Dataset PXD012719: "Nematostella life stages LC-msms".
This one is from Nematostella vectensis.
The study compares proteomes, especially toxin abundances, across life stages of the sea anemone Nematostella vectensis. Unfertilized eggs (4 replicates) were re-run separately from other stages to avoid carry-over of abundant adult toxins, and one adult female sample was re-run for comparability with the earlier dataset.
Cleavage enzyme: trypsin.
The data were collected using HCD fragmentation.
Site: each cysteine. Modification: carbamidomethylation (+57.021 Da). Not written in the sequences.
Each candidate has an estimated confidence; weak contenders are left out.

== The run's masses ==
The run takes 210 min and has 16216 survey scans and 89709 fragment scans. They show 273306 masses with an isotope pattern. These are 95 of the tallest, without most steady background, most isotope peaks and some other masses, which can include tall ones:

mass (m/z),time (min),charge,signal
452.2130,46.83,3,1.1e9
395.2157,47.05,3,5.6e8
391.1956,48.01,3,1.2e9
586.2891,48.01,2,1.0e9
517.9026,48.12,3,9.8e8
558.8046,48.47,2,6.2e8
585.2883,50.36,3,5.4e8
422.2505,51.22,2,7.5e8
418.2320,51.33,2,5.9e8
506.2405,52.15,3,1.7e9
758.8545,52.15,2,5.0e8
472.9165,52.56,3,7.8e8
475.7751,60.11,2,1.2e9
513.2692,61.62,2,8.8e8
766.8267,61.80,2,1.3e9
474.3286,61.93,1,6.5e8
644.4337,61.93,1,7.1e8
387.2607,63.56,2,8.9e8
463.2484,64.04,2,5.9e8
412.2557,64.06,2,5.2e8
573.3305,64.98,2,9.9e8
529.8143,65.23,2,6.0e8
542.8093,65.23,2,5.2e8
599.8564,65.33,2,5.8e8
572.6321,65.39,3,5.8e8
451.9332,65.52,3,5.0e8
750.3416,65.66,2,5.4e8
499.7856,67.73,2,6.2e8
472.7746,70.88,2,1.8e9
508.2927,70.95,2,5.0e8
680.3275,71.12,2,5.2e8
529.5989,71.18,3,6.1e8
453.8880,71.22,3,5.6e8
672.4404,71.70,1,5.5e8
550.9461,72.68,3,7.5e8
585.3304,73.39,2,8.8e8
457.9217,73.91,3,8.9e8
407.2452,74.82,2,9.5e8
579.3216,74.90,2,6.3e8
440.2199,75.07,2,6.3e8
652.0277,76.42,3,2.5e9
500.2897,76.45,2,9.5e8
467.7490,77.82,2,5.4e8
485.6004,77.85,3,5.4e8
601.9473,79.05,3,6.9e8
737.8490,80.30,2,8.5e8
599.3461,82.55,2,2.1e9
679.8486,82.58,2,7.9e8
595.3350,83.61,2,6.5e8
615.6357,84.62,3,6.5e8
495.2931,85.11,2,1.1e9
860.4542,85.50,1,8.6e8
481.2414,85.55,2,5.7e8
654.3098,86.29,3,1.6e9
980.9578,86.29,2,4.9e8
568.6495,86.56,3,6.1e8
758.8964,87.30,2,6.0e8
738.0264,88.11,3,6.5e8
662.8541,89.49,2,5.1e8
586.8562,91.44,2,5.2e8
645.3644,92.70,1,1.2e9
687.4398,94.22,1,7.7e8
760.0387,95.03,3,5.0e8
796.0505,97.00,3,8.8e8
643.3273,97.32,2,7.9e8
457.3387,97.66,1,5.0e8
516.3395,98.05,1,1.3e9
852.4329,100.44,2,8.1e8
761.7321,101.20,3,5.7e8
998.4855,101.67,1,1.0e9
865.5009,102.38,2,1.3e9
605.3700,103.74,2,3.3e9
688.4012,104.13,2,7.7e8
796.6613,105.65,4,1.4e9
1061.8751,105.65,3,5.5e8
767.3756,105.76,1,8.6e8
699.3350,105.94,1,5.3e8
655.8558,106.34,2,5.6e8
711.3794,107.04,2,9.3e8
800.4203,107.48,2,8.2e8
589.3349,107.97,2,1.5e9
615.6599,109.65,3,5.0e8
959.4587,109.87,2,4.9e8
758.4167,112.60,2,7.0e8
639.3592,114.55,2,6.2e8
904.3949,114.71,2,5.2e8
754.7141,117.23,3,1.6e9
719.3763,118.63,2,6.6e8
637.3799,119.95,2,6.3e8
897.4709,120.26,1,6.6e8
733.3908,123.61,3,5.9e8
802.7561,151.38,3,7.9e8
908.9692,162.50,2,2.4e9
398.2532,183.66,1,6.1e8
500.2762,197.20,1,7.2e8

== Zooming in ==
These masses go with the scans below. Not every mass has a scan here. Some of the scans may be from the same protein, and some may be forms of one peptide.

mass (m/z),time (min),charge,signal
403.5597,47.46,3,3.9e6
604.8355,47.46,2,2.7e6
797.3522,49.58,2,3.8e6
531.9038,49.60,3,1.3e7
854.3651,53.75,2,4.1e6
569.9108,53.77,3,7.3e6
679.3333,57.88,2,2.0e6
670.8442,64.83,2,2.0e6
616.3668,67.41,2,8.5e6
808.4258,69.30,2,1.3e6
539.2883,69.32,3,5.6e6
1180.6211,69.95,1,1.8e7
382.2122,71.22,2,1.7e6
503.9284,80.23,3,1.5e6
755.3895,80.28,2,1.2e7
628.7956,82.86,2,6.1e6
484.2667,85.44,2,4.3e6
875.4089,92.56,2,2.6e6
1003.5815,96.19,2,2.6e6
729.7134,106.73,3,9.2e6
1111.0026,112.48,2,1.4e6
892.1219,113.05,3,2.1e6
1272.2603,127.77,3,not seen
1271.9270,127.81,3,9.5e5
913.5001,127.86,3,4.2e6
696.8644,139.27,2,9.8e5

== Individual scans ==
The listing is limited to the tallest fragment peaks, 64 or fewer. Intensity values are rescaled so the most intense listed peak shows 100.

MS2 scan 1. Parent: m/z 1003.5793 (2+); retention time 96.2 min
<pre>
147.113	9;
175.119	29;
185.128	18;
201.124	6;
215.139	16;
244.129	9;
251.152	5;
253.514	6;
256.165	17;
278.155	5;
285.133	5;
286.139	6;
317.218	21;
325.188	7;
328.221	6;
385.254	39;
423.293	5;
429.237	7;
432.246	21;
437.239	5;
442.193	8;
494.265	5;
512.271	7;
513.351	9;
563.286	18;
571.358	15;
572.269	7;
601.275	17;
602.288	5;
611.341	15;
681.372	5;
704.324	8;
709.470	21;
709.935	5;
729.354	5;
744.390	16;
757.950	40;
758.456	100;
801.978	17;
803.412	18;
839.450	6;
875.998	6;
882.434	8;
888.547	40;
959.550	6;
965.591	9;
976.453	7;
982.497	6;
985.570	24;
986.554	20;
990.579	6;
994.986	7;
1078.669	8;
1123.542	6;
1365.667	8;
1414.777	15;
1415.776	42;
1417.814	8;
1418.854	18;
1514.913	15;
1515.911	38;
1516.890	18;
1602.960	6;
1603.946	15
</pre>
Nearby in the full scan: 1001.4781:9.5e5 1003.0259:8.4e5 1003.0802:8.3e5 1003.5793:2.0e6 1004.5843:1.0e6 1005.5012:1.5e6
Ion assignments:
175.12 → y(1) +R
513.35 → y(4) +PIK
709.47 → y(6) +PV
1418.85 → y(12)
709.94 → y(12)(2+)
1515.91 → y(13) +P
758.46 → y(13)(2+)
1602.96 → y(14) +S
801.98 → y(14)(2+)
185.13 → b(2) +AI
256.17 → b(3) +A
325.19 → internal-QPV
437.24 → internal-PPEI
Rank 1: AIAFSPPEIIQ[Deamidated]QPVPIKR as its M+1 isotope
Est. probability: 30%
Other possibilities: AIAFSPPEIIQQPVPIKR as its M+2 isotope 25%; AIAFSPPEIIQQ[Deamidated]PVPIKR as its M+1 isotope 25%
The extra dalton could be deamidation or an isotope peak.
Protein: Uncharacterized protein (NEMVEDRAFT_v1g241555, A7RYG2), if the peptide is right

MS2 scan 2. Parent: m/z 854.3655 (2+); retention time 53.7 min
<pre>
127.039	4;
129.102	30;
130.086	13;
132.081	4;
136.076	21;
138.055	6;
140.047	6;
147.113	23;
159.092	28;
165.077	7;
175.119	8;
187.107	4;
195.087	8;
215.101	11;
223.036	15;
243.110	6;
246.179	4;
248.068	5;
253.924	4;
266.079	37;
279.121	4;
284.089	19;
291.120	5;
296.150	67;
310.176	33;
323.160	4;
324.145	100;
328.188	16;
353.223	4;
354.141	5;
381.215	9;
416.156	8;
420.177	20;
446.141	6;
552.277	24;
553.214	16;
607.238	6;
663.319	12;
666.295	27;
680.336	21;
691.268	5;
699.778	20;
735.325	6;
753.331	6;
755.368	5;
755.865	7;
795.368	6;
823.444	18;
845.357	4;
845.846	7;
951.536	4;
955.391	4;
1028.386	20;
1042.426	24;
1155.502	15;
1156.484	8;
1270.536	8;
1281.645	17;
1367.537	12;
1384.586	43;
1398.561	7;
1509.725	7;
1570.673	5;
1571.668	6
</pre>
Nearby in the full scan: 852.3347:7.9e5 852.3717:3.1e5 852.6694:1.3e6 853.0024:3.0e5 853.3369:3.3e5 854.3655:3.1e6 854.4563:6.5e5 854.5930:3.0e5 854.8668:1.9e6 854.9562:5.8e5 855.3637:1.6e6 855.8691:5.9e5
Ion assignments:
147.11 → y(1) +K
310.18 → y(2) +Y
381.22 → y(3) +A
552.28 → y(5) +GN
680.34 → y(6) +Q
795.37 → y(7) +D
955.39 → y(8) +C
1042.43 → y(9) +S
1155.50 → y(10) +L
1270.54 → y(11) +D
1384.59 → y(12) +N
324.15 → b(2) +HW
553.21 → b(4) +ND
666.30 → b(5) +L
753.33 → b(6) +S
1028.39 → b(8) +CD
607.24 → b(10)(2+) +QG
1398.56 → b(12) +NA
699.78 → b(12)(2+)
129.10 → y(1)-H2O
130.09 → y(1)-NH3
420.18 → b(3)-H2O
735.33 → b(6)-H2O
691.27 → b(12)-NH3(2+)
296.15 → a(2)
845.36 → p-H2O(2+)
845.85 → p-NH3(2+)
243.11 → internal-GNA
248.07 → internal-SC
416.16 → internal-WND
136.08 → immonium Y
159.09 → immonium W
Rank 1: HWNDLSCDQGNAYK
Est. probability: 99%
Protein: C-type lectin domain-containing protein (NEMVEDRAFT_v1g87968, A7RNP3)

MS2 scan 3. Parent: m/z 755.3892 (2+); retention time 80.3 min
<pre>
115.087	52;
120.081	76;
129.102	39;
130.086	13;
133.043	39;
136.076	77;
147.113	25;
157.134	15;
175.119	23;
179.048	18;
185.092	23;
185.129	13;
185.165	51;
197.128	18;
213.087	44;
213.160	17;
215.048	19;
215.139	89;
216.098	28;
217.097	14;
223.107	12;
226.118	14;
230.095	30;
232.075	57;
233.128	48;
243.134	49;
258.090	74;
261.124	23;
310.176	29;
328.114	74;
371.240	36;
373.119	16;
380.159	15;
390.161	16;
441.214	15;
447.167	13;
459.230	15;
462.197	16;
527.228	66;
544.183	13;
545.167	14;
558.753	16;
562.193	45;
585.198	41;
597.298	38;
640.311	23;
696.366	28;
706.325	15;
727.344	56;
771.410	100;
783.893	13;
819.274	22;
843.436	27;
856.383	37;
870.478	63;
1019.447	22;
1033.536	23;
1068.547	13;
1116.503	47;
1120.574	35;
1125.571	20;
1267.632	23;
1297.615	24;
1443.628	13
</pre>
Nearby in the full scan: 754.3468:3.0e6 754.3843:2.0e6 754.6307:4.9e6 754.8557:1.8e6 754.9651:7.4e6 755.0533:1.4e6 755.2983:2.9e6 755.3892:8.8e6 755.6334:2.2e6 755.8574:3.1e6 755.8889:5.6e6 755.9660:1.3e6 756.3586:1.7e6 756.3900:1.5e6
Ion assignments:
175.12 → y(1) +R
371.24 → y(3) +PV
771.41 → y(7)
870.48 → y(8) +V
1033.54 → y(9) +Y
1120.57 → y(10) +S
1267.63 → y(11) +F
243.13 → b(2) +EI
215.14 → a(2)
120.08 → immonium F
136.08 → immonium Y
Rank 1: EIFSYVGNTQPVR
Est. probability: 99%
Protein: Uncharacterized protein (NEMVEDRAFT_v1g241555, A7RYG2)

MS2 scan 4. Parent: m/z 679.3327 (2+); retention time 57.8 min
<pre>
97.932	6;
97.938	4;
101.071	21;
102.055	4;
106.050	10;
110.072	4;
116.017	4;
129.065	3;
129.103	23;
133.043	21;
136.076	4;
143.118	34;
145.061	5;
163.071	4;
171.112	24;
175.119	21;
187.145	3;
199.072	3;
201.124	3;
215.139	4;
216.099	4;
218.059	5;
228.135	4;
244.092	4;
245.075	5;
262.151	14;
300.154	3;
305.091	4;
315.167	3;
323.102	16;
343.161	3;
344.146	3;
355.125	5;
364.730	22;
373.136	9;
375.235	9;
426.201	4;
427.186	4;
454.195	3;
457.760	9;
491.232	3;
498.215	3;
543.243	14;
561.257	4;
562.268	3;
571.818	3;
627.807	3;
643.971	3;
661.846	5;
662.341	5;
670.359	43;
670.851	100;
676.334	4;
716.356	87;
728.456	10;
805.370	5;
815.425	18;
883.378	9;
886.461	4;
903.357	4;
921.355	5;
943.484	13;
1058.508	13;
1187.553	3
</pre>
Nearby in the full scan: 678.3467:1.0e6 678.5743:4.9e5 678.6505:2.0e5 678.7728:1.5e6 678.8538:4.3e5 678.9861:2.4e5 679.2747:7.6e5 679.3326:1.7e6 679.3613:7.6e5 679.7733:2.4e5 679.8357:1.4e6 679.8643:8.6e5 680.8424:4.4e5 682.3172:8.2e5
Ion assignments:
175.12 → y(1) +R
375.24 → y(3) +SI
716.36 → y(6) +PED
815.43 → y(7) +V
886.46 → y(8) +A
943.48 → y(9) +G
1058.51 → y(10) +D
1187.55 → y(11) +E
171.11 → b(2) +AV
300.15 → b(3) +E
543.24 → b(6) +DGA
454.20 → b(5)-H2O
143.12 → a(2)
228.14 → internal-GAV
244.09 → internal-DGA
343.16 → internal-DGAV
344.15 → internal-VED
373.14 → internal-EDGA
102.06 → immonium E
Rank 1: AVEDGAVPEDSIR
Est. probability: 99%
Protein: Interferon-related developmental regulator 2 (NEMVEDRAFT_v1g80075, A7RG11)

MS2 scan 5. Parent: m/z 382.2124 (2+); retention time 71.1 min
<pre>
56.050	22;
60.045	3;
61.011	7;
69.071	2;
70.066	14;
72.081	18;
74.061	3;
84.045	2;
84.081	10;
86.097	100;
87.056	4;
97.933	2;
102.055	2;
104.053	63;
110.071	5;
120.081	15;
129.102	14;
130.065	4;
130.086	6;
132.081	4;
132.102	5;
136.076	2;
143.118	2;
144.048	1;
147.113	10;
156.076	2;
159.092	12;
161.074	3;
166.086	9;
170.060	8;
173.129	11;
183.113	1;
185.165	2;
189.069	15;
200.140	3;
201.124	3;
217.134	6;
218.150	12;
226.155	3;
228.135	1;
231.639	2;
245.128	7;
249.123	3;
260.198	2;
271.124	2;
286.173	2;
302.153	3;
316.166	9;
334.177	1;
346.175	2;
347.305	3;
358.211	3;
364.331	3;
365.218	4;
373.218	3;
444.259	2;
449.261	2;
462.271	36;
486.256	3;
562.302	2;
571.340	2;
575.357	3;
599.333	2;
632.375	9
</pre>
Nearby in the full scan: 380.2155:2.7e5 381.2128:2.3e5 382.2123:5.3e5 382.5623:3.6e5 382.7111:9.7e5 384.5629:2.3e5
Ion assignments:
147.11 → y(1) +K
218.15 → y(2) +A
365.22 → y(3) +F
462.27 → y(4) +P
231.64 → y(4)(2+)
575.36 → y(5) +I
632.38 → y(6) +G
189.07 → b(2) +MG
302.15 → b(3) +I
129.10 → y(1)-H2O
130.09 → y(1)-NH3
200.14 → y(2)-H2O
201.12 → y(2)-NH3
444.26 → y(4)-H2O
161.07 → a(2)
217.13 → internal-PF-CO
245.13 → internal-PF
316.17 → internal-PFA
358.21 → internal-IPF
70.07 → immonium P
84.08 → immonium K-NH3
86.10 → immonium L/I
104.05 → immonium M
120.08 → immonium F
Rank 1: MGIPFAK
Est. probability: 99%
Protein: Carboxylic ester hydrolase (NEMVEDRAFT_v1g31599, A7RN07)

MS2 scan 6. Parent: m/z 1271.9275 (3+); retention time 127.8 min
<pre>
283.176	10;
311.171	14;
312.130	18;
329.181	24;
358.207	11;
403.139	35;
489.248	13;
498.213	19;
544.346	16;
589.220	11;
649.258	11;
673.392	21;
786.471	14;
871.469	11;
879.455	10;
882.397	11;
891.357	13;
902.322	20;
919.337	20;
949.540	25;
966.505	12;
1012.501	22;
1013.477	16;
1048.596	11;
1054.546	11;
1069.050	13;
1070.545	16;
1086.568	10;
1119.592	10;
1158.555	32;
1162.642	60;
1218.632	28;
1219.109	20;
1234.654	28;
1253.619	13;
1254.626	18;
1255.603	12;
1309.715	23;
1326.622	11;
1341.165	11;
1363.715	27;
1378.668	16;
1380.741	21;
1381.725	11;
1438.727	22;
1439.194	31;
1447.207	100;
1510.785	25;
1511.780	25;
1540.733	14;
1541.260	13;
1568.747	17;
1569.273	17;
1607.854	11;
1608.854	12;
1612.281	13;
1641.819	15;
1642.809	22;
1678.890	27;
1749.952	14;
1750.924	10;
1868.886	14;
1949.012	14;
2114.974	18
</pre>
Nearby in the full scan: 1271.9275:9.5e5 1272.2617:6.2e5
Ion assignments:
358.21 → y(3) +NPK
489.25 → y(4) +M
966.51 → y(8)
1162.64 → y(10) +PV
1309.72 → y(11) +F
1380.74 → y(12) +A
1607.85 → y(14) +NL
1678.89 → y(15) +A
1749.95 → y(16) +A
1341.17 → y(25)(2+)
1447.21 → y(27)(2+) +PD
1568.75 → y(29)(2+) +GW
1612.28 → y(30)(2+) +S
403.14 → b(3) +NQC
589.22 → b(4) +W
919.34 → b(7) +SGW
1363.72 → y(12)-NH3
902.32 → b(7)-NH3
891.36 → a(7)
1608.85 → y(14) iso1
Rank 1: NQCWSGWPDNTNDESSLAAANLAFPVHNLIMNPK as its M+2 isotope
Est. probability: 90%
Protein: UBX domain-containing protein (NEMVEDRAFT_v1g120705, A7SJL8)

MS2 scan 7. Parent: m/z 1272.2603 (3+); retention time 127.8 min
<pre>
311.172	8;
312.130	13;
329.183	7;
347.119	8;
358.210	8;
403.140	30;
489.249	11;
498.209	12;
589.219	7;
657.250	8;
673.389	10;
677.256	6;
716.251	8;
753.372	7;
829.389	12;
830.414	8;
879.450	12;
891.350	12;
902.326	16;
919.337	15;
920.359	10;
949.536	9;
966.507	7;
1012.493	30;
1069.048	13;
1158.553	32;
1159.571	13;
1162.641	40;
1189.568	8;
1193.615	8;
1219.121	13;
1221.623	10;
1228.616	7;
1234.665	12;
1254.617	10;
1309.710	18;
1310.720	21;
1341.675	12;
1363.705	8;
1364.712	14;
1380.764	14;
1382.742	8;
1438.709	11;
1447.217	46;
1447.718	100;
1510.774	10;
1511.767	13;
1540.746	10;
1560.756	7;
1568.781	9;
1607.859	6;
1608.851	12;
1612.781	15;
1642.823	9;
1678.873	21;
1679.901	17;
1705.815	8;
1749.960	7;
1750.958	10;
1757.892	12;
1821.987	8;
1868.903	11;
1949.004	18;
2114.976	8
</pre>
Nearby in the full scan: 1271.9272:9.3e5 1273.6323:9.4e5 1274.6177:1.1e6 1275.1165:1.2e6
Ion assignments:
358.21 → y(3) +NPK
489.25 → y(4) +M
966.51 → y(8)
1162.64 → y(10) +PV
1309.71 → y(11) +F
1380.76 → y(12) +A
1608.85 → y(14) +N[Deamidated]L
1679.90 → y(15) +A
1750.96 → y(16) +A
1821.99 → y(17) +A
1341.68 → y(25)(2+)
1447.72 → y(27)(2+) +PD
1540.75 → y(28)(2+) +W
1612.78 → y(30)(2+) +SG
1705.82 → y(31)(2+) +W
403.14 → b(3) +NQC
589.22 → b(4) +W
919.34 → b(7) +SGW
1363.71 → y(12)-NH3
1438.71 → y(27)-H2O(2+)
1560.76 → y(29)-NH3(2+)
716.25 → b(6)-NH3
902.33 → b(7)-NH3
347.12 → internal-CW
657.25 → internal-PDNTND
1310.72 → y(11) iso1
1364.71 → y(12)-NH3 iso1
Rank 1: NQCWSGWPDNTNDESSLAAAN[Deamidated]LAFPVHNLIMNPK as its M+2 isotope
Est. probability: 80%
Protein: UBX domain-containing protein (NEMVEDRAFT_v1g120705, A7SJL8), if the peptide is right

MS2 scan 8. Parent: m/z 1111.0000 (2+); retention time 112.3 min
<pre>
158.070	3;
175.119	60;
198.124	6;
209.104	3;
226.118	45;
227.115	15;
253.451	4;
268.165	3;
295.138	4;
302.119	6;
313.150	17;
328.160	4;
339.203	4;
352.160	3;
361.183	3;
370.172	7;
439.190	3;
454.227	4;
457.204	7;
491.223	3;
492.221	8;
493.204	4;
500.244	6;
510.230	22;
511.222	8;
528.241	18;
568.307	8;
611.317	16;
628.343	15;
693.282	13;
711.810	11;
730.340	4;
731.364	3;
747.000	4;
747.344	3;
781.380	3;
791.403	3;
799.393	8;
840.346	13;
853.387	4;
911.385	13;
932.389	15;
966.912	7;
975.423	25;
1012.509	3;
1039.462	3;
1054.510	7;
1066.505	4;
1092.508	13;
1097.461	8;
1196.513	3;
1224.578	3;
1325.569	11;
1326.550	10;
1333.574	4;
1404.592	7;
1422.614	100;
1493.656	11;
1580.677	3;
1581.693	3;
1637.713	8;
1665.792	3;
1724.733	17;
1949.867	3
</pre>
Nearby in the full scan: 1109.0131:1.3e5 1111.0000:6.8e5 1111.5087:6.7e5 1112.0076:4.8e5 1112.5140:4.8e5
Ion assignments:
227.12 → y(2) +HA
328.16 → y(3) +T
491.22 → y(4) +Y
693.28 → y(6) +SD
840.35 → y(7) +F
911.39 → y(8) +A
1097.46 → y(9) +W
1325.57 → y(11) +PM
1422.61 → y(12) +P
711.81 → y(12)(2+)
1493.66 → y(13) +A
1580.68 → y(14) +S
1637.71 → y(15) +G
1724.73 → y(16) +S
1949.87 → y(18) +PQ
975.42 → y(18)(2+)
799.39 → b(9)
209.10 → y(2)-H2O
1404.59 → y(12)-H2O
966.91 → y(18)-NH3(2+)
781.38 → b(9)-H2O
198.12 → internal-PQ-CO
226.12 → internal-PQ
295.14 → internal-PQS-H2O
313.15 → internal-PQS
339.20 → internal-IPQ
370.17 → internal-PQSG
457.20 → internal-PQSGS
492.22 → internal-WAFS
528.24 → internal-PQSGSA
730.34 → internal-PPMWAF
1581.69 → y(14) iso1
Rank 1: SAIPQSGSAPPMWAFSDYTHA
Est. probability: 99%
Protein: Carboxylic ester hydrolase (NEMVEDRAFT_v1g31599, A7RN07)

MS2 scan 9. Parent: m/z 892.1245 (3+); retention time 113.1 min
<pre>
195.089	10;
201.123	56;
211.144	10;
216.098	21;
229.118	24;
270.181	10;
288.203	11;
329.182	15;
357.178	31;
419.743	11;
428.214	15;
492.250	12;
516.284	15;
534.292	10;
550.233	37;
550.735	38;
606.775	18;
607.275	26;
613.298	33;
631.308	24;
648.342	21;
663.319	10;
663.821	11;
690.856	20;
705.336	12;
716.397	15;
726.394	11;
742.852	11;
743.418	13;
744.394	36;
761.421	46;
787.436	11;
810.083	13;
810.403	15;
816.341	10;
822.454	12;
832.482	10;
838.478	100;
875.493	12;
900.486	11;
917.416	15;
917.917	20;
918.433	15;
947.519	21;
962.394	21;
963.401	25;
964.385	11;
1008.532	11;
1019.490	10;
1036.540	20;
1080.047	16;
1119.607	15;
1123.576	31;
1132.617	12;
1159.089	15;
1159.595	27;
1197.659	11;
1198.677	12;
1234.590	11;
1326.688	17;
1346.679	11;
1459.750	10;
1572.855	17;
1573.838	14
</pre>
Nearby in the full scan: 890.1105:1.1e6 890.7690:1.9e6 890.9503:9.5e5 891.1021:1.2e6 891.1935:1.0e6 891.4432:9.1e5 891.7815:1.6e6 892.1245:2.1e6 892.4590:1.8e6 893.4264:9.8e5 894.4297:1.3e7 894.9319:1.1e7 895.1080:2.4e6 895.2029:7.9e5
Ion assignments:
832.48 → y(8)
947.52 → y(9) +D
1197.66 → y(11) +HL
1326.69 → y(12) +E
1572.86 → y(14) +FV
900.49 → y(16)(2+) +QV
1036.54 → y(19)(2+) +GSQ
1080.05 → y(20)(2+) +S
1123.58 → y(21)(2+) +S
1159.09 → y(22)(2+) +A
229.12 → b(2) +DI
357.18 → b(3) +Q
428.21 → b(4) +A
201.12 → a(2)
329.18 → a(3)
1159.60 → y(22)(2+) iso1
Rank 1: DIQASSGSQQVFVEHLDLASLSSVR as its M+1 isotope
Est. probability: 90%
Protein: Uncharacterized protein (NEMVEDRAFT_v1g190533, A7SJM9)

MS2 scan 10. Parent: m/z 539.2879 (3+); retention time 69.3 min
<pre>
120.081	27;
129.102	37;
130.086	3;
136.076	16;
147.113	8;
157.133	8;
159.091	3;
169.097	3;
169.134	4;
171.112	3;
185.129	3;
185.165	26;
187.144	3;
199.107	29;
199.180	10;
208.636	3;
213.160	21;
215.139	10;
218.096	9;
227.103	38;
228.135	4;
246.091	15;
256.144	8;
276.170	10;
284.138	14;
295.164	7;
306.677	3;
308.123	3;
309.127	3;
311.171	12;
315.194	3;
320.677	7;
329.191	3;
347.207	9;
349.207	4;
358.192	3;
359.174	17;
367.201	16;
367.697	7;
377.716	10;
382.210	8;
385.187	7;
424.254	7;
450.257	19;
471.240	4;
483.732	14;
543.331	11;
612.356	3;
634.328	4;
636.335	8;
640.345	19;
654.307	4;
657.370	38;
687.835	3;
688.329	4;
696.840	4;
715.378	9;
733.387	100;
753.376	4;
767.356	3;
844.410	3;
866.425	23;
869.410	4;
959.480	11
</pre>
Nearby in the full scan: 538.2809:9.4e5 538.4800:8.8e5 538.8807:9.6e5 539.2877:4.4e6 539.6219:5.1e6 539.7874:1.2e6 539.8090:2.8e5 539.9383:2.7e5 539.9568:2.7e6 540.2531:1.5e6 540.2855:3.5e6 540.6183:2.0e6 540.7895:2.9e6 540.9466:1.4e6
Ion assignments:
147.11 → y(1) +K
349.21 → y(3) +TT
450.26 → y(4) +T
636.34 → y(5) +W
733.39 → y(6) +P
367.20 → y(6)(2+)
959.48 → y(8) +PE
276.17 → b(2) +FK
347.21 → b(3) +A
543.33 → b(5) +PV
657.37 → b(6) +N
329.19 → b(6)(2+)
377.72 → b(7)(2+) +P
634.33 → b(11)(2+)
129.10 → y(1)-H2O
130.09 → y(1)-NH3
715.38 → y(6)-H2O
358.19 → y(6)-H2O(2+)
844.41 → y(7)-H2O
471.24 → y(8)-H2O(2+)
640.35 → b(6)-NH3
320.68 → b(6)-NH3(2+)
169.10 → internal-AP
199.11 → internal-PE-CO
227.10 → internal-PE
256.14 → internal-PW-CO
284.14 → internal-PW
311.17 → internal-PVN
382.21 → internal-APVN
385.19 → internal-PWT
120.08 → immonium F
159.09 → immonium W
Rank 1: FKAPVNPEPWTTTK
Est. probability: 99%
Protein: Carboxylic ester hydrolase (NEMVEDRAFT_v1g31599, A7RN07)

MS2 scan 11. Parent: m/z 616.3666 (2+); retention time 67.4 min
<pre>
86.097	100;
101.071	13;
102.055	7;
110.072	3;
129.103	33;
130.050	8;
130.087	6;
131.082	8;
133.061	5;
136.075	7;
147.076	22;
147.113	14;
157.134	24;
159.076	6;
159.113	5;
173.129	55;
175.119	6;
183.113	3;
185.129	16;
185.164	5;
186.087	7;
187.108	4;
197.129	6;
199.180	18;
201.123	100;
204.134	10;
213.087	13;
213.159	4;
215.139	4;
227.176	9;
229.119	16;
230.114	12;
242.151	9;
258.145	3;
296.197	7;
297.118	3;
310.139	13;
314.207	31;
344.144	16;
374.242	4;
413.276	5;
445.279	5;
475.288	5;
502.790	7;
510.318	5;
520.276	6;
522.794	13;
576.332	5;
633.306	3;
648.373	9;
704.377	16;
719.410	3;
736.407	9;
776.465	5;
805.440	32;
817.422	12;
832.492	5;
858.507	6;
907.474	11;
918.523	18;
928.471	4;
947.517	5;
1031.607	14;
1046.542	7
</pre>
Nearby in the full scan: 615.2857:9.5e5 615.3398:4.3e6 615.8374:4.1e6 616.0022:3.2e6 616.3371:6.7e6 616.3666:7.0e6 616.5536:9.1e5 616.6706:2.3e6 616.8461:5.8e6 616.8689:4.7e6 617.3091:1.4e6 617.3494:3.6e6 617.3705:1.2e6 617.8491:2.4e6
Ion assignments:
147.11 → y(1) +K
204.13 → y(2) +G
374.24 → y(4) +GI
475.29 → y(5) +T
576.33 → y(6) +T
805.44 → y(9) +TGA
918.52 → y(10) +I
1031.61 → y(11) +I
201.12 → b(2) +TV
314.21 → b(3) +I
129.10 → y(1)-H2O
130.09 → y(1)-NH3
187.11 → y(2)-NH3
183.11 → b(2)-H2O
296.20 → b(3)-H2O
173.13 → a(2)
131.08 → internal-TG-CO
159.08 → internal-TG
185.16 → internal-VI-CO
197.13 → internal-IT-H2O
199.18 → internal-II-CO
213.16 → internal-VI
215.14 → internal-IT
227.18 → internal-II
230.11 → internal-TGA
86.10 → immonium L/I
Rank 1: TVIITGATTGIGK
Est. probability: 99%
Protein: Uncharacterized protein (NEMVEDRAFT_v1g190533, A7SJM9)

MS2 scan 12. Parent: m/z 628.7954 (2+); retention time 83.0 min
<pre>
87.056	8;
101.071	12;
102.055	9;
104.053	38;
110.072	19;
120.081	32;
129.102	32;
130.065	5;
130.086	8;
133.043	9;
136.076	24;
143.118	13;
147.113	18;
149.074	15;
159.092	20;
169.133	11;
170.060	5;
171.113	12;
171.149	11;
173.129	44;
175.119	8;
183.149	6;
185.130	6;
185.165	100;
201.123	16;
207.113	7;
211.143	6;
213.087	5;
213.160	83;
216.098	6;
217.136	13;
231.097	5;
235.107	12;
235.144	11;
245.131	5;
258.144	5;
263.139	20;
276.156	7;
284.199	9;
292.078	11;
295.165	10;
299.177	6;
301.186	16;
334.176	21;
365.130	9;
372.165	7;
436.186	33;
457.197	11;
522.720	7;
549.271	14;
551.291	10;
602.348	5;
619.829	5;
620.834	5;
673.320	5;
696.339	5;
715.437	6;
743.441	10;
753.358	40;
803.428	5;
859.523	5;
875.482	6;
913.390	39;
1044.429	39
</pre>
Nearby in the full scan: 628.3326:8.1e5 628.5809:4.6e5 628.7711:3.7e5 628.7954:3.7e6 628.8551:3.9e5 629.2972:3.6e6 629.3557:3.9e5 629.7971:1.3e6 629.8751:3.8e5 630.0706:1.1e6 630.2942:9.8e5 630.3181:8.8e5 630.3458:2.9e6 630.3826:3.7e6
Ion assignments:
147.11 → y(1) +K
276.16 → y(2) +E
436.19 → y(3) +C
549.27 → y(4) +I
696.34 → y(5) +F
753.36 → y(6) +G
913.39 → y(7) +C
457.20 → y(7)(2+)
1044.43 → y(8) +M
522.72 → y(8)(2+)
213.16 → b(2) +VL
129.10 → y(1)-H2O
130.09 → y(1)-NH3
258.14 → y(2)-H2O
185.17 → a(2)
217.14 → internal-LM-CO
245.13 → internal-LM
292.08 → internal-MC
365.13 → internal-CGF
102.06 → immonium E
104.05 → immonium M
120.08 → immonium F
133.04 → immonium C(cam)
Rank 1: VLMCGFICEK
Est. probability: 99%
Protein: a variant or close relative of C-type lectin domain-containing protein (NEMVEDRAFT_v1g87968, A7RNP3)

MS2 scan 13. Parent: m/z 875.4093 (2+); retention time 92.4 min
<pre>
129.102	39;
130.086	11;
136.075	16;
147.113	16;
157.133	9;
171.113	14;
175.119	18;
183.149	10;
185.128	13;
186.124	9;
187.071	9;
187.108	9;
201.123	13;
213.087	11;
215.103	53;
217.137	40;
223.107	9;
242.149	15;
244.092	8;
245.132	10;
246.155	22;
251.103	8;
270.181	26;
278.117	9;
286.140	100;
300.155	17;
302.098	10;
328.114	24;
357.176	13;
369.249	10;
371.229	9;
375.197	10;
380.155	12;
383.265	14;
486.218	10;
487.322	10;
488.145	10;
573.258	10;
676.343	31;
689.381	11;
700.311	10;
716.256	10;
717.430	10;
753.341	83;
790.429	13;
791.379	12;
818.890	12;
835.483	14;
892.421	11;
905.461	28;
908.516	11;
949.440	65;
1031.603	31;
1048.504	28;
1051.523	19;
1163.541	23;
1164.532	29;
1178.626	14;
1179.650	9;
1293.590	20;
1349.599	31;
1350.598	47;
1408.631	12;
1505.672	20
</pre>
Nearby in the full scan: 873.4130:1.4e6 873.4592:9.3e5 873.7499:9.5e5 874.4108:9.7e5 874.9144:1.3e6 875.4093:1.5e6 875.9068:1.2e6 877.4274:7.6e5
Ion assignments:
147.11 → y(1) +K
487.32 → y(4) +NLI
689.38 → y(6) +SD
790.43 → y(7) +T
905.46 → y(8) +D
1293.59 → y(11) +DCL
1408.63 → y(12) +D
1505.67 → y(13) +P
753.34 → y(13)(2+)
245.13 → b(2) +ML
129.10 → y(1)-H2O
130.09 → y(1)-NH3
217.14 → a(2)
328.11 → internal-PDD
488.15 → internal-PDDC
716.26 → internal-PDDCLD
Rank 1: MLPDDCLDTSDNLIK
Est. probability: 99%
Protein: UBX domain-containing protein (NEMVEDRAFT_v1g120705, A7SJL8)

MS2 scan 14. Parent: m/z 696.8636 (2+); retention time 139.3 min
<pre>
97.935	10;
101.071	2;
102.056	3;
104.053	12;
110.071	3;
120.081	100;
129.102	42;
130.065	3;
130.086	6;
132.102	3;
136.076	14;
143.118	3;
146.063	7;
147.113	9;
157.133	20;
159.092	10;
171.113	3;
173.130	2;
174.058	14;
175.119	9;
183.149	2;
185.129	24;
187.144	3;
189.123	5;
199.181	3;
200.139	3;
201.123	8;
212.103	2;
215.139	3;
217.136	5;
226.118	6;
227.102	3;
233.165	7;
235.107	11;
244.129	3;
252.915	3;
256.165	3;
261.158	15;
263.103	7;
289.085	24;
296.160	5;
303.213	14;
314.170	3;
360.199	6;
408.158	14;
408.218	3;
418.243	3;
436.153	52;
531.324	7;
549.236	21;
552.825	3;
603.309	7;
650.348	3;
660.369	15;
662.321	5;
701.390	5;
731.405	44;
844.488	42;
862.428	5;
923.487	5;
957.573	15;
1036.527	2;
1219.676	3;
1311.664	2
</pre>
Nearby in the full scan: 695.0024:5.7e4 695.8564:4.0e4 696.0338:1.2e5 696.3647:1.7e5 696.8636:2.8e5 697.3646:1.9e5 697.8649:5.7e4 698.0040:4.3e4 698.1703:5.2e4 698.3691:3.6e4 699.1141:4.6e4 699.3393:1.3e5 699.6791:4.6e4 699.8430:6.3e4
Ion assignments:
147.11 → y(1) +K
303.21 → y(2) +R
418.24 → y(3) +D
531.32 → y(4) +I
660.37 → y(5) +E
731.41 → y(6) +A
844.49 → y(7) +L
957.57 → y(8) +L
552.83 → y(9)(2+) +F
1219.68 → y(10) +D
174.06 → b(1) +[Acetyl]-M
289.09 → b(2) +D
436.15 → b(3) +F
549.24 → b(4) +L
662.32 → b(5) +L
129.10 → y(1)-H2O
130.09 → y(1)-NH3
146.06 → a(1)
408.16 → a(3)
157.13 → internal-LA-CO
185.13 → internal-LA
233.17 → internal-FL-CO
235.11 → internal-DF-CO
261.16 → internal-FL
263.10 → internal-DF
296.16 → internal-LAE-H2O
314.17 → internal-LAE
102.06 → immonium E
104.05 → immonium M
120.08 → immonium F
Rank 1: [Acetyl]-MDFLLAEIDRK
Est. probability: 99%
Protein: Pre-mRNA-splicing factor 18 (NEMVEDRAFT_v1g228922, A7RX18)

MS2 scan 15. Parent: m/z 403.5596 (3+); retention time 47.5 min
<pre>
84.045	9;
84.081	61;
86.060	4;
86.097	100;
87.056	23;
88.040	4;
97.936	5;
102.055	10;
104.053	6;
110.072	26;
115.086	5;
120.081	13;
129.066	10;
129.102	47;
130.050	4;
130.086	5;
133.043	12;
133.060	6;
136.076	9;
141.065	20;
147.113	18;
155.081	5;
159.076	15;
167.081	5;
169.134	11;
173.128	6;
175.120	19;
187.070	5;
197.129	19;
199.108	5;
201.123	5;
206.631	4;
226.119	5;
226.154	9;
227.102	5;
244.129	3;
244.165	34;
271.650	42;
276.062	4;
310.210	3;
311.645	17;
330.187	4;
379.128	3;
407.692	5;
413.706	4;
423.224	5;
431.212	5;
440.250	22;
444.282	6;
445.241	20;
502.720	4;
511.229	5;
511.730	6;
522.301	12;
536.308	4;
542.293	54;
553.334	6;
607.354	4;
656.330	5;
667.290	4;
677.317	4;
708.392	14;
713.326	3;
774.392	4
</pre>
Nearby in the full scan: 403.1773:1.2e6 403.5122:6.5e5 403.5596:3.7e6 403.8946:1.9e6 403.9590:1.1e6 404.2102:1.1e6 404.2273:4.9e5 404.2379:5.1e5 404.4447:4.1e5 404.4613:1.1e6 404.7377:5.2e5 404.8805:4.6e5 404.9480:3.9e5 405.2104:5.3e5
Ion assignments:
147.11 → y(1) +K
244.17 → y(2) +P
445.24 → y(5) +GGS
542.29 → y(6) +P
271.65 → y(6)(2+)
656.33 → y(7) +N
244.13 → b(2) +DK
440.25 → b(4) +PV
553.33 → b(5) +I
129.10 → y(1)-H2O
130.09 → y(1)-NH3
226.15 → y(2)-H2O
226.12 → b(2)-H2O
227.10 → b(2)-NH3
423.22 → b(4)-NH3
536.31 → b(5)-NH3
88.04 → a(1)
155.08 → internal-PG
169.13 → internal-PV-CO
197.13 → internal-PV
310.21 → internal-PVI
84.08 → immonium K-NH3
86.10 → immonium L/I
87.06 → immonium N
Rank 1: DKPVINPGGSPK
Est. probability: 99%
Protein: Uncharacterized protein (NEMVEDRAFT_v1g241555, A7RYG2)

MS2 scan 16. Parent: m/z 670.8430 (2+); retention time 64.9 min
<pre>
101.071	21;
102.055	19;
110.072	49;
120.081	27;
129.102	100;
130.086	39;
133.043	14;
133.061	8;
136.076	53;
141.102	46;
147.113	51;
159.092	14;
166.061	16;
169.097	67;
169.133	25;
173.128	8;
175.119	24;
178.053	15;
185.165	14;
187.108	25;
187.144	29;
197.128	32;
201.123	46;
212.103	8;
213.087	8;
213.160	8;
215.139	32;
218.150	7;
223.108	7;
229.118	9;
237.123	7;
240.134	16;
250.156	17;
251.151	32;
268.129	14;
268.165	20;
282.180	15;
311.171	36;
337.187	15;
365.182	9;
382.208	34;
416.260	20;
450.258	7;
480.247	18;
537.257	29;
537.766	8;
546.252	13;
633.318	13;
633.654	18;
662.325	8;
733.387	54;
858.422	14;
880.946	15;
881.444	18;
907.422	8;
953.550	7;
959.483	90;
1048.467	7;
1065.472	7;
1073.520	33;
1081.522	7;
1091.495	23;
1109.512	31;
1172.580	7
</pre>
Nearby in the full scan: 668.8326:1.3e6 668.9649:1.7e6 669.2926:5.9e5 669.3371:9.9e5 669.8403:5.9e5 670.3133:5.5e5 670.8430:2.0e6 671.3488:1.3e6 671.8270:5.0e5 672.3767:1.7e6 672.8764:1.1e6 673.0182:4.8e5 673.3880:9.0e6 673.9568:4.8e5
Relative to scan 10, this peptide measures about 275.17 Da lighter. Shared peaks include that scan's y(1), y(4), y(6) and y(8). Shifted by that mass: that scan's b(5) to 268.17 (b(3) here), b(6) to 382.21 (b(4) here).
Ion assignments:
147.11 → y(1) +K
450.26 → y(4) +TTT
733.39 → y(6) +PW
959.48 → y(8) +PE
480.25 → y(8)(2+)
1073.52 → y(9) +N
169.10 → b(2) +AP
268.17 → b(3) +V
382.21 → b(4) +N
129.10 → y(1)-H2O
130.09 → y(1)-NH3
250.16 → b(3)-H2O
365.18 → b(4)-NH3
141.10 → a(2)
662.33 → p-NH3(2+)
311.17 → internal-PVN
102.06 → immonium E
159.09 → immonium W
Rank 1: APVNPEPWTTTK
Est. probability: 99%
Protein: Carboxylic ester hydrolase (NEMVEDRAFT_v1g31599, A7RN07)

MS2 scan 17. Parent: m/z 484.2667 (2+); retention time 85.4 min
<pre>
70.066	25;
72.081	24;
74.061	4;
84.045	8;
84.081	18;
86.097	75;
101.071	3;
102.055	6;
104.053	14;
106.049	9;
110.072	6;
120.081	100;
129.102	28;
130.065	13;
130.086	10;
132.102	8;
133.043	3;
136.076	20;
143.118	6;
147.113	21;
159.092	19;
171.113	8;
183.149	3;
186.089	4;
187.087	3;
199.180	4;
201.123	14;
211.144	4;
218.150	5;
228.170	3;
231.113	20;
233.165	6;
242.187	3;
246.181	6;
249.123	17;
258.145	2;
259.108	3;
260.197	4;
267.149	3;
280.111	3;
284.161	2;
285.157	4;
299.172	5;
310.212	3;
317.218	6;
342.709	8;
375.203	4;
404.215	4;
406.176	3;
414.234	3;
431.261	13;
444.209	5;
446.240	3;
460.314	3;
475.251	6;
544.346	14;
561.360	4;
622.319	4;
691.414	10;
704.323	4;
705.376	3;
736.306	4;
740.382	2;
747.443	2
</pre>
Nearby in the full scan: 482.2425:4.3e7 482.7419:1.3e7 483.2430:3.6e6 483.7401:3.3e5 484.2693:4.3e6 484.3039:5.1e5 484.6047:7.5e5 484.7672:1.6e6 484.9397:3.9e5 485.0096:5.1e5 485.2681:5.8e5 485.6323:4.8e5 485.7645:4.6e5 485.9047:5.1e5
Ion assignments:
147.11 → y(1) +K
246.18 → y(2) +V
317.22 → y(3) +A
431.26 → y(4) +N
544.35 → y(5) +L
691.41 → y(6) +F
129.10 → y(1)-H2O
130.09 → y(1)-NH3
228.17 → y(2)-H2O
414.23 → y(4)-NH3
259.11 → b(2)-H2O
406.18 → b(3)-H2O
102.06 → a(1)
249.12 → a(2)
143.12 → internal-AV-CO
171.11 → internal-AV
186.09 → internal-NA
285.16 → internal-NAV
299.17 → internal-LNA
375.20 → internal-FLN
446.24 → internal-FLNA
72.08 → immonium V
84.05 → immonium E-H2O
84.08 → immonium K-NH3
86.10 → immonium L/I
120.08 → immonium F
Rank 1: EFFLNAVK
Est. probability: 99%
Protein: Carboxylic ester hydrolase (NEMVEDRAFT_v1g31599, A7RN07)

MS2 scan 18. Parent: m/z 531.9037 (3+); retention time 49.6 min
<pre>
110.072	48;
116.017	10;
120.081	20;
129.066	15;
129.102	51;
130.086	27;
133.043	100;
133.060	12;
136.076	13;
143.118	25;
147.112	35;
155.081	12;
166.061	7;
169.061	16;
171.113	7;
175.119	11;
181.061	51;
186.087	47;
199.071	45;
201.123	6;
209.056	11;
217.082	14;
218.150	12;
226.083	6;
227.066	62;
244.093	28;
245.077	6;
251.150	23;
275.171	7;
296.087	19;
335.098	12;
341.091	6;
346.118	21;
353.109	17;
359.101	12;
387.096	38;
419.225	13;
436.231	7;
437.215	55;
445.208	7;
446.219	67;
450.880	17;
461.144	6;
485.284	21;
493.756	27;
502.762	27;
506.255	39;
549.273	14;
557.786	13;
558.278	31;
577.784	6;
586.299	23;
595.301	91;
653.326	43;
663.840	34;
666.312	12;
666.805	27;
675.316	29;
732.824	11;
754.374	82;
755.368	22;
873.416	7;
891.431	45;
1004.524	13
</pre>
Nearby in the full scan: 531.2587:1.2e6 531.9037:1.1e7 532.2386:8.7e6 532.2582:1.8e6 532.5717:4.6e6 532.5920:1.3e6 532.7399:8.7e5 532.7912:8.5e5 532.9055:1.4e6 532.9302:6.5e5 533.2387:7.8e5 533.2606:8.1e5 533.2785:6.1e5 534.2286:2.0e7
Ion assignments:
147.11 → y(1) +K
218.15 → y(2) +A
275.17 → y(3) +G
419.23 → y(5) +GS
506.26 → y(6) +S
653.33 → y(7) +F
754.37 → y(8) +T
891.43 → y(9) +H
446.22 → y(9)(2+)
1004.52 → y(10) +I
502.76 → y(10)(2+)
595.30 → y(12)(2+) +GQ
675.32 → y(13)(2+) +C
732.82 → y(14)(2+) +D
245.08 → b(2) +ED
129.10 → y(1)-H2O
130.09 → y(1)-NH3
201.12 → y(2)-NH3
873.42 → y(9)-H2O
437.22 → y(9)-H2O(2+)
493.76 → y(10)-H2O(2+)
557.79 → y(11)-H2O(2+)
558.28 → y(11)-NH3(2+)
586.30 → y(12)-H2O(2+)
666.31 → y(13)-H2O(2+)
666.81 → y(13)-NH3(2+)
227.07 → b(2)-H2O
387.10 → b(3)-H2O
217.08 → a(2)
129.07 → internal-GA
186.09 → internal-GQ
251.15 → internal-IH
346.12 → internal-CGQ
436.23 → internal-GQIH
461.14 → internal-DCGQ
110.07 → immonium H
120.08 → immonium F
133.04 → immonium C(cam)
Rank 1: EDCGQIHTFSGSGAK
Est. probability: 99%
Protein: C-type lectin domain-containing protein (NEMVEDRAFT_v1g87968, A7RNP3)

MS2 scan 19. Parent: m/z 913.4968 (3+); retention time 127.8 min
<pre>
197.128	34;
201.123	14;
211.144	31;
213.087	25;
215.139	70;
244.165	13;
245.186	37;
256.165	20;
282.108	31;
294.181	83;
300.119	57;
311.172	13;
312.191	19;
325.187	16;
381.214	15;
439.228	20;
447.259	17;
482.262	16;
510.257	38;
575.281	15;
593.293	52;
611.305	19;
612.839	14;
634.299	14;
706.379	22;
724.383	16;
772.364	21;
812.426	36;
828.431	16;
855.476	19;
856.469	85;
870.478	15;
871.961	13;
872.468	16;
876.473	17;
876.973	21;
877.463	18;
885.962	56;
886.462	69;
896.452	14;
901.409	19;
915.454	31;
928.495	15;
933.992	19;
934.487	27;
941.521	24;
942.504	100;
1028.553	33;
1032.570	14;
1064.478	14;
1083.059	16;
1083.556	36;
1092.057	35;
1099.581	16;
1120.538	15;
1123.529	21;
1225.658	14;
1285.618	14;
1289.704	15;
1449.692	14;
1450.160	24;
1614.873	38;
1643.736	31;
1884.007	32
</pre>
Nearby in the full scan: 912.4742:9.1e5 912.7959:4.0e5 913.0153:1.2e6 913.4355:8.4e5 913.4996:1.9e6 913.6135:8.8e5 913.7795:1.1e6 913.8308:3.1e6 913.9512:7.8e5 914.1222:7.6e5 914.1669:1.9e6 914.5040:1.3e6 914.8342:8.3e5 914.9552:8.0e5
Ion assignments:
245.19 → y(2) +LL
855.48 → y(8)
828.43 → b(8)
941.52 → b(9) +I
1028.55 → b(10) +S
612.84 → b(12)(2+) +PV
812.43 → b(16)(2+)
885.96 → b(17)(2+) +F
1884.01 → b(18) +L
942.50 → b(18)(2+)
1092.06 → b(21)(2+) +PDS
933.99 → b(18)-NH3(2+)
1083.06 → b(21)-H2O(2+)
1083.56 → b(21)-NH3(2+)
282.11 → internal-PDS-H2O
294.18 → internal-PIT-H2O
300.12 → internal-PDS
312.19 → internal-PIT
482.26 → internal-PVIDG
510.26 → internal-PDSPI
611.31 → internal-PDSPIT
886.46 → b(17)(2+) iso1
934.49 → b(18)-NH3(2+) iso1
Rank 1: IKYTGGAHISPVIDGNFLPDSPITLL
Est. probability: 90%
Protein: Carboxylic ester hydrolase (NEMVEDRAFT_v1g31599, A7RN07)

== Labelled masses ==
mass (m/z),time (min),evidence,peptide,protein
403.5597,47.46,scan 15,DKPVINPGGSPK,Uncharacterized protein (A7RYG2)
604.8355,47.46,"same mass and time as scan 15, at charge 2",DKPVINPGGSPK,Uncharacterized protein (A7RYG2)
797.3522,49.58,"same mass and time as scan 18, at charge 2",EDCGQIHTFSGSGAK,C-type lectin domain-containing protein (A7RNP3)
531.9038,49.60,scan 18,EDCGQIHTFSGSGAK,C-type lectin domain-containing protein (A7RNP3)
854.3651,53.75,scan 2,HWNDLSCDQGNAYK,C-type lectin domain-containing protein (A7RNP3)
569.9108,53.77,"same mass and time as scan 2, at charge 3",HWNDLSCDQGNAYK,C-type lectin domain-containing protein (A7RNP3)
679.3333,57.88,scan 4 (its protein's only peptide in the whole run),AVEDGAVPEDSIR,Interferon-related developmental regulator 2 (A7RG11) (rests on one peptide)
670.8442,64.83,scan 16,APVNPEPWTTTK,Carboxylic ester hydrolase (A7RN07)
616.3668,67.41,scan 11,TVIITGATTGIGK,Uncharacterized protein (A7SJM9)
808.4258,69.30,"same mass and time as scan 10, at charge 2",FKAPVNPEPWTTTK,Carboxylic ester hydrolase (A7RN07)
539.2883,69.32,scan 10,FKAPVNPEPWTTTK,Carboxylic ester hydrolase (A7RN07)
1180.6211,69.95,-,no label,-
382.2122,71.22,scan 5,MGIPFAK,Carboxylic ester hydrolase (A7RN07)
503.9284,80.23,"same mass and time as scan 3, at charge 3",EIFSYVGNTQPVR,Uncharacterized protein (A7RYG2)
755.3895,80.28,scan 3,EIFSYVGNTQPVR,Uncharacterized protein (A7RYG2)
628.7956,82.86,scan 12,VLMCGFICEK,a variant or close relative of C-type lectin domain-containing protein (A7RNP3)
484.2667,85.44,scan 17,EFFLNAVK,Carboxylic ester hydrolase (A7RN07)
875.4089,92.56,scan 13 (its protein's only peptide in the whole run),MLPDDCLDTSDNLIK,UBX domain-containing protein (A7SJL8) (rests on one peptide)
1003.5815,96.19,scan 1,AIAFSPPEIIQ[Deamidated]QPVPIKR as its M+1 isotope (only a guess),"Uncharacterized protein (A7RYG2), if the peptide is right"
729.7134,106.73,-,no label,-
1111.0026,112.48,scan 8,SAIPQSGSAPPMWAFSDYTHA,Carboxylic ester hydrolase (A7RN07)
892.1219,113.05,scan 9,DIQASSGSQQVFVEHLDLASLSSVR as its M+1 isotope,Uncharacterized protein (A7SJM9)
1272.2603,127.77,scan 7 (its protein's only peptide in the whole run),NQCWSGWPDNTNDESSLAAAN[Deamidated]LAFPVHNLIMNPK as its M+2 isotope (uncertain),"UBX domain-containing protein (A7SJL8), if the peptide is right (rests on one peptide)"
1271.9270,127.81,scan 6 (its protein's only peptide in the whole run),NQCWSGWPDNTNDESSLAAANLAFPVHNLIMNPK as its M+2 isotope,UBX domain-containing protein (A7SJL8) (rests on one peptide)
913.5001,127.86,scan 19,IKYTGGAHISPVIDGNFLPDSPITLL,Carboxylic ester hydrolase (A7RN07)
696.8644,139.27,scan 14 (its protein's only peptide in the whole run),[Acetyl]-MDFLLAEIDRK,Pre-mRNA-splicing factor 18 (A7RX18) (rests on one peptide)

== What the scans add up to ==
- Scans 2, 12 and 18: 3 peptides of C-type lectin domain-containing protein (NEMVEDRAFT_v1g87968, A7RNP3) or of its close relatives.
- Scans 3 and 15: 2 peptides of Uncharacterized protein (NEMVEDRAFT_v1g241555, A7RYG2). These scans cover residues 62-86 of its 788 residues. Scan 1 may belong here too.
- Scans 5, 8, 10, 16, 17 and 19: 6 peptides of Carboxylic ester hydrolase (NEMVEDRAFT_v1g31599, A7RN07). These scans cover residues 29-35, 39-52, 207-227, 265-290 and 328-335 of its 517 residues.
- Scans 6 and 13: 2 peptides of UBX domain-containing protein (NEMVEDRAFT_v1g120705, A7SJL8). These scans cover residues 157-190 and 248-262 of its 576 residues. Scan 7 may belong here too.
- Scans 9 and 11: 2 peptides of Uncharacterized protein (NEMVEDRAFT_v1g190533, A7SJM9). These scans cover residues 39-51 and 80-104 of its 316 residues.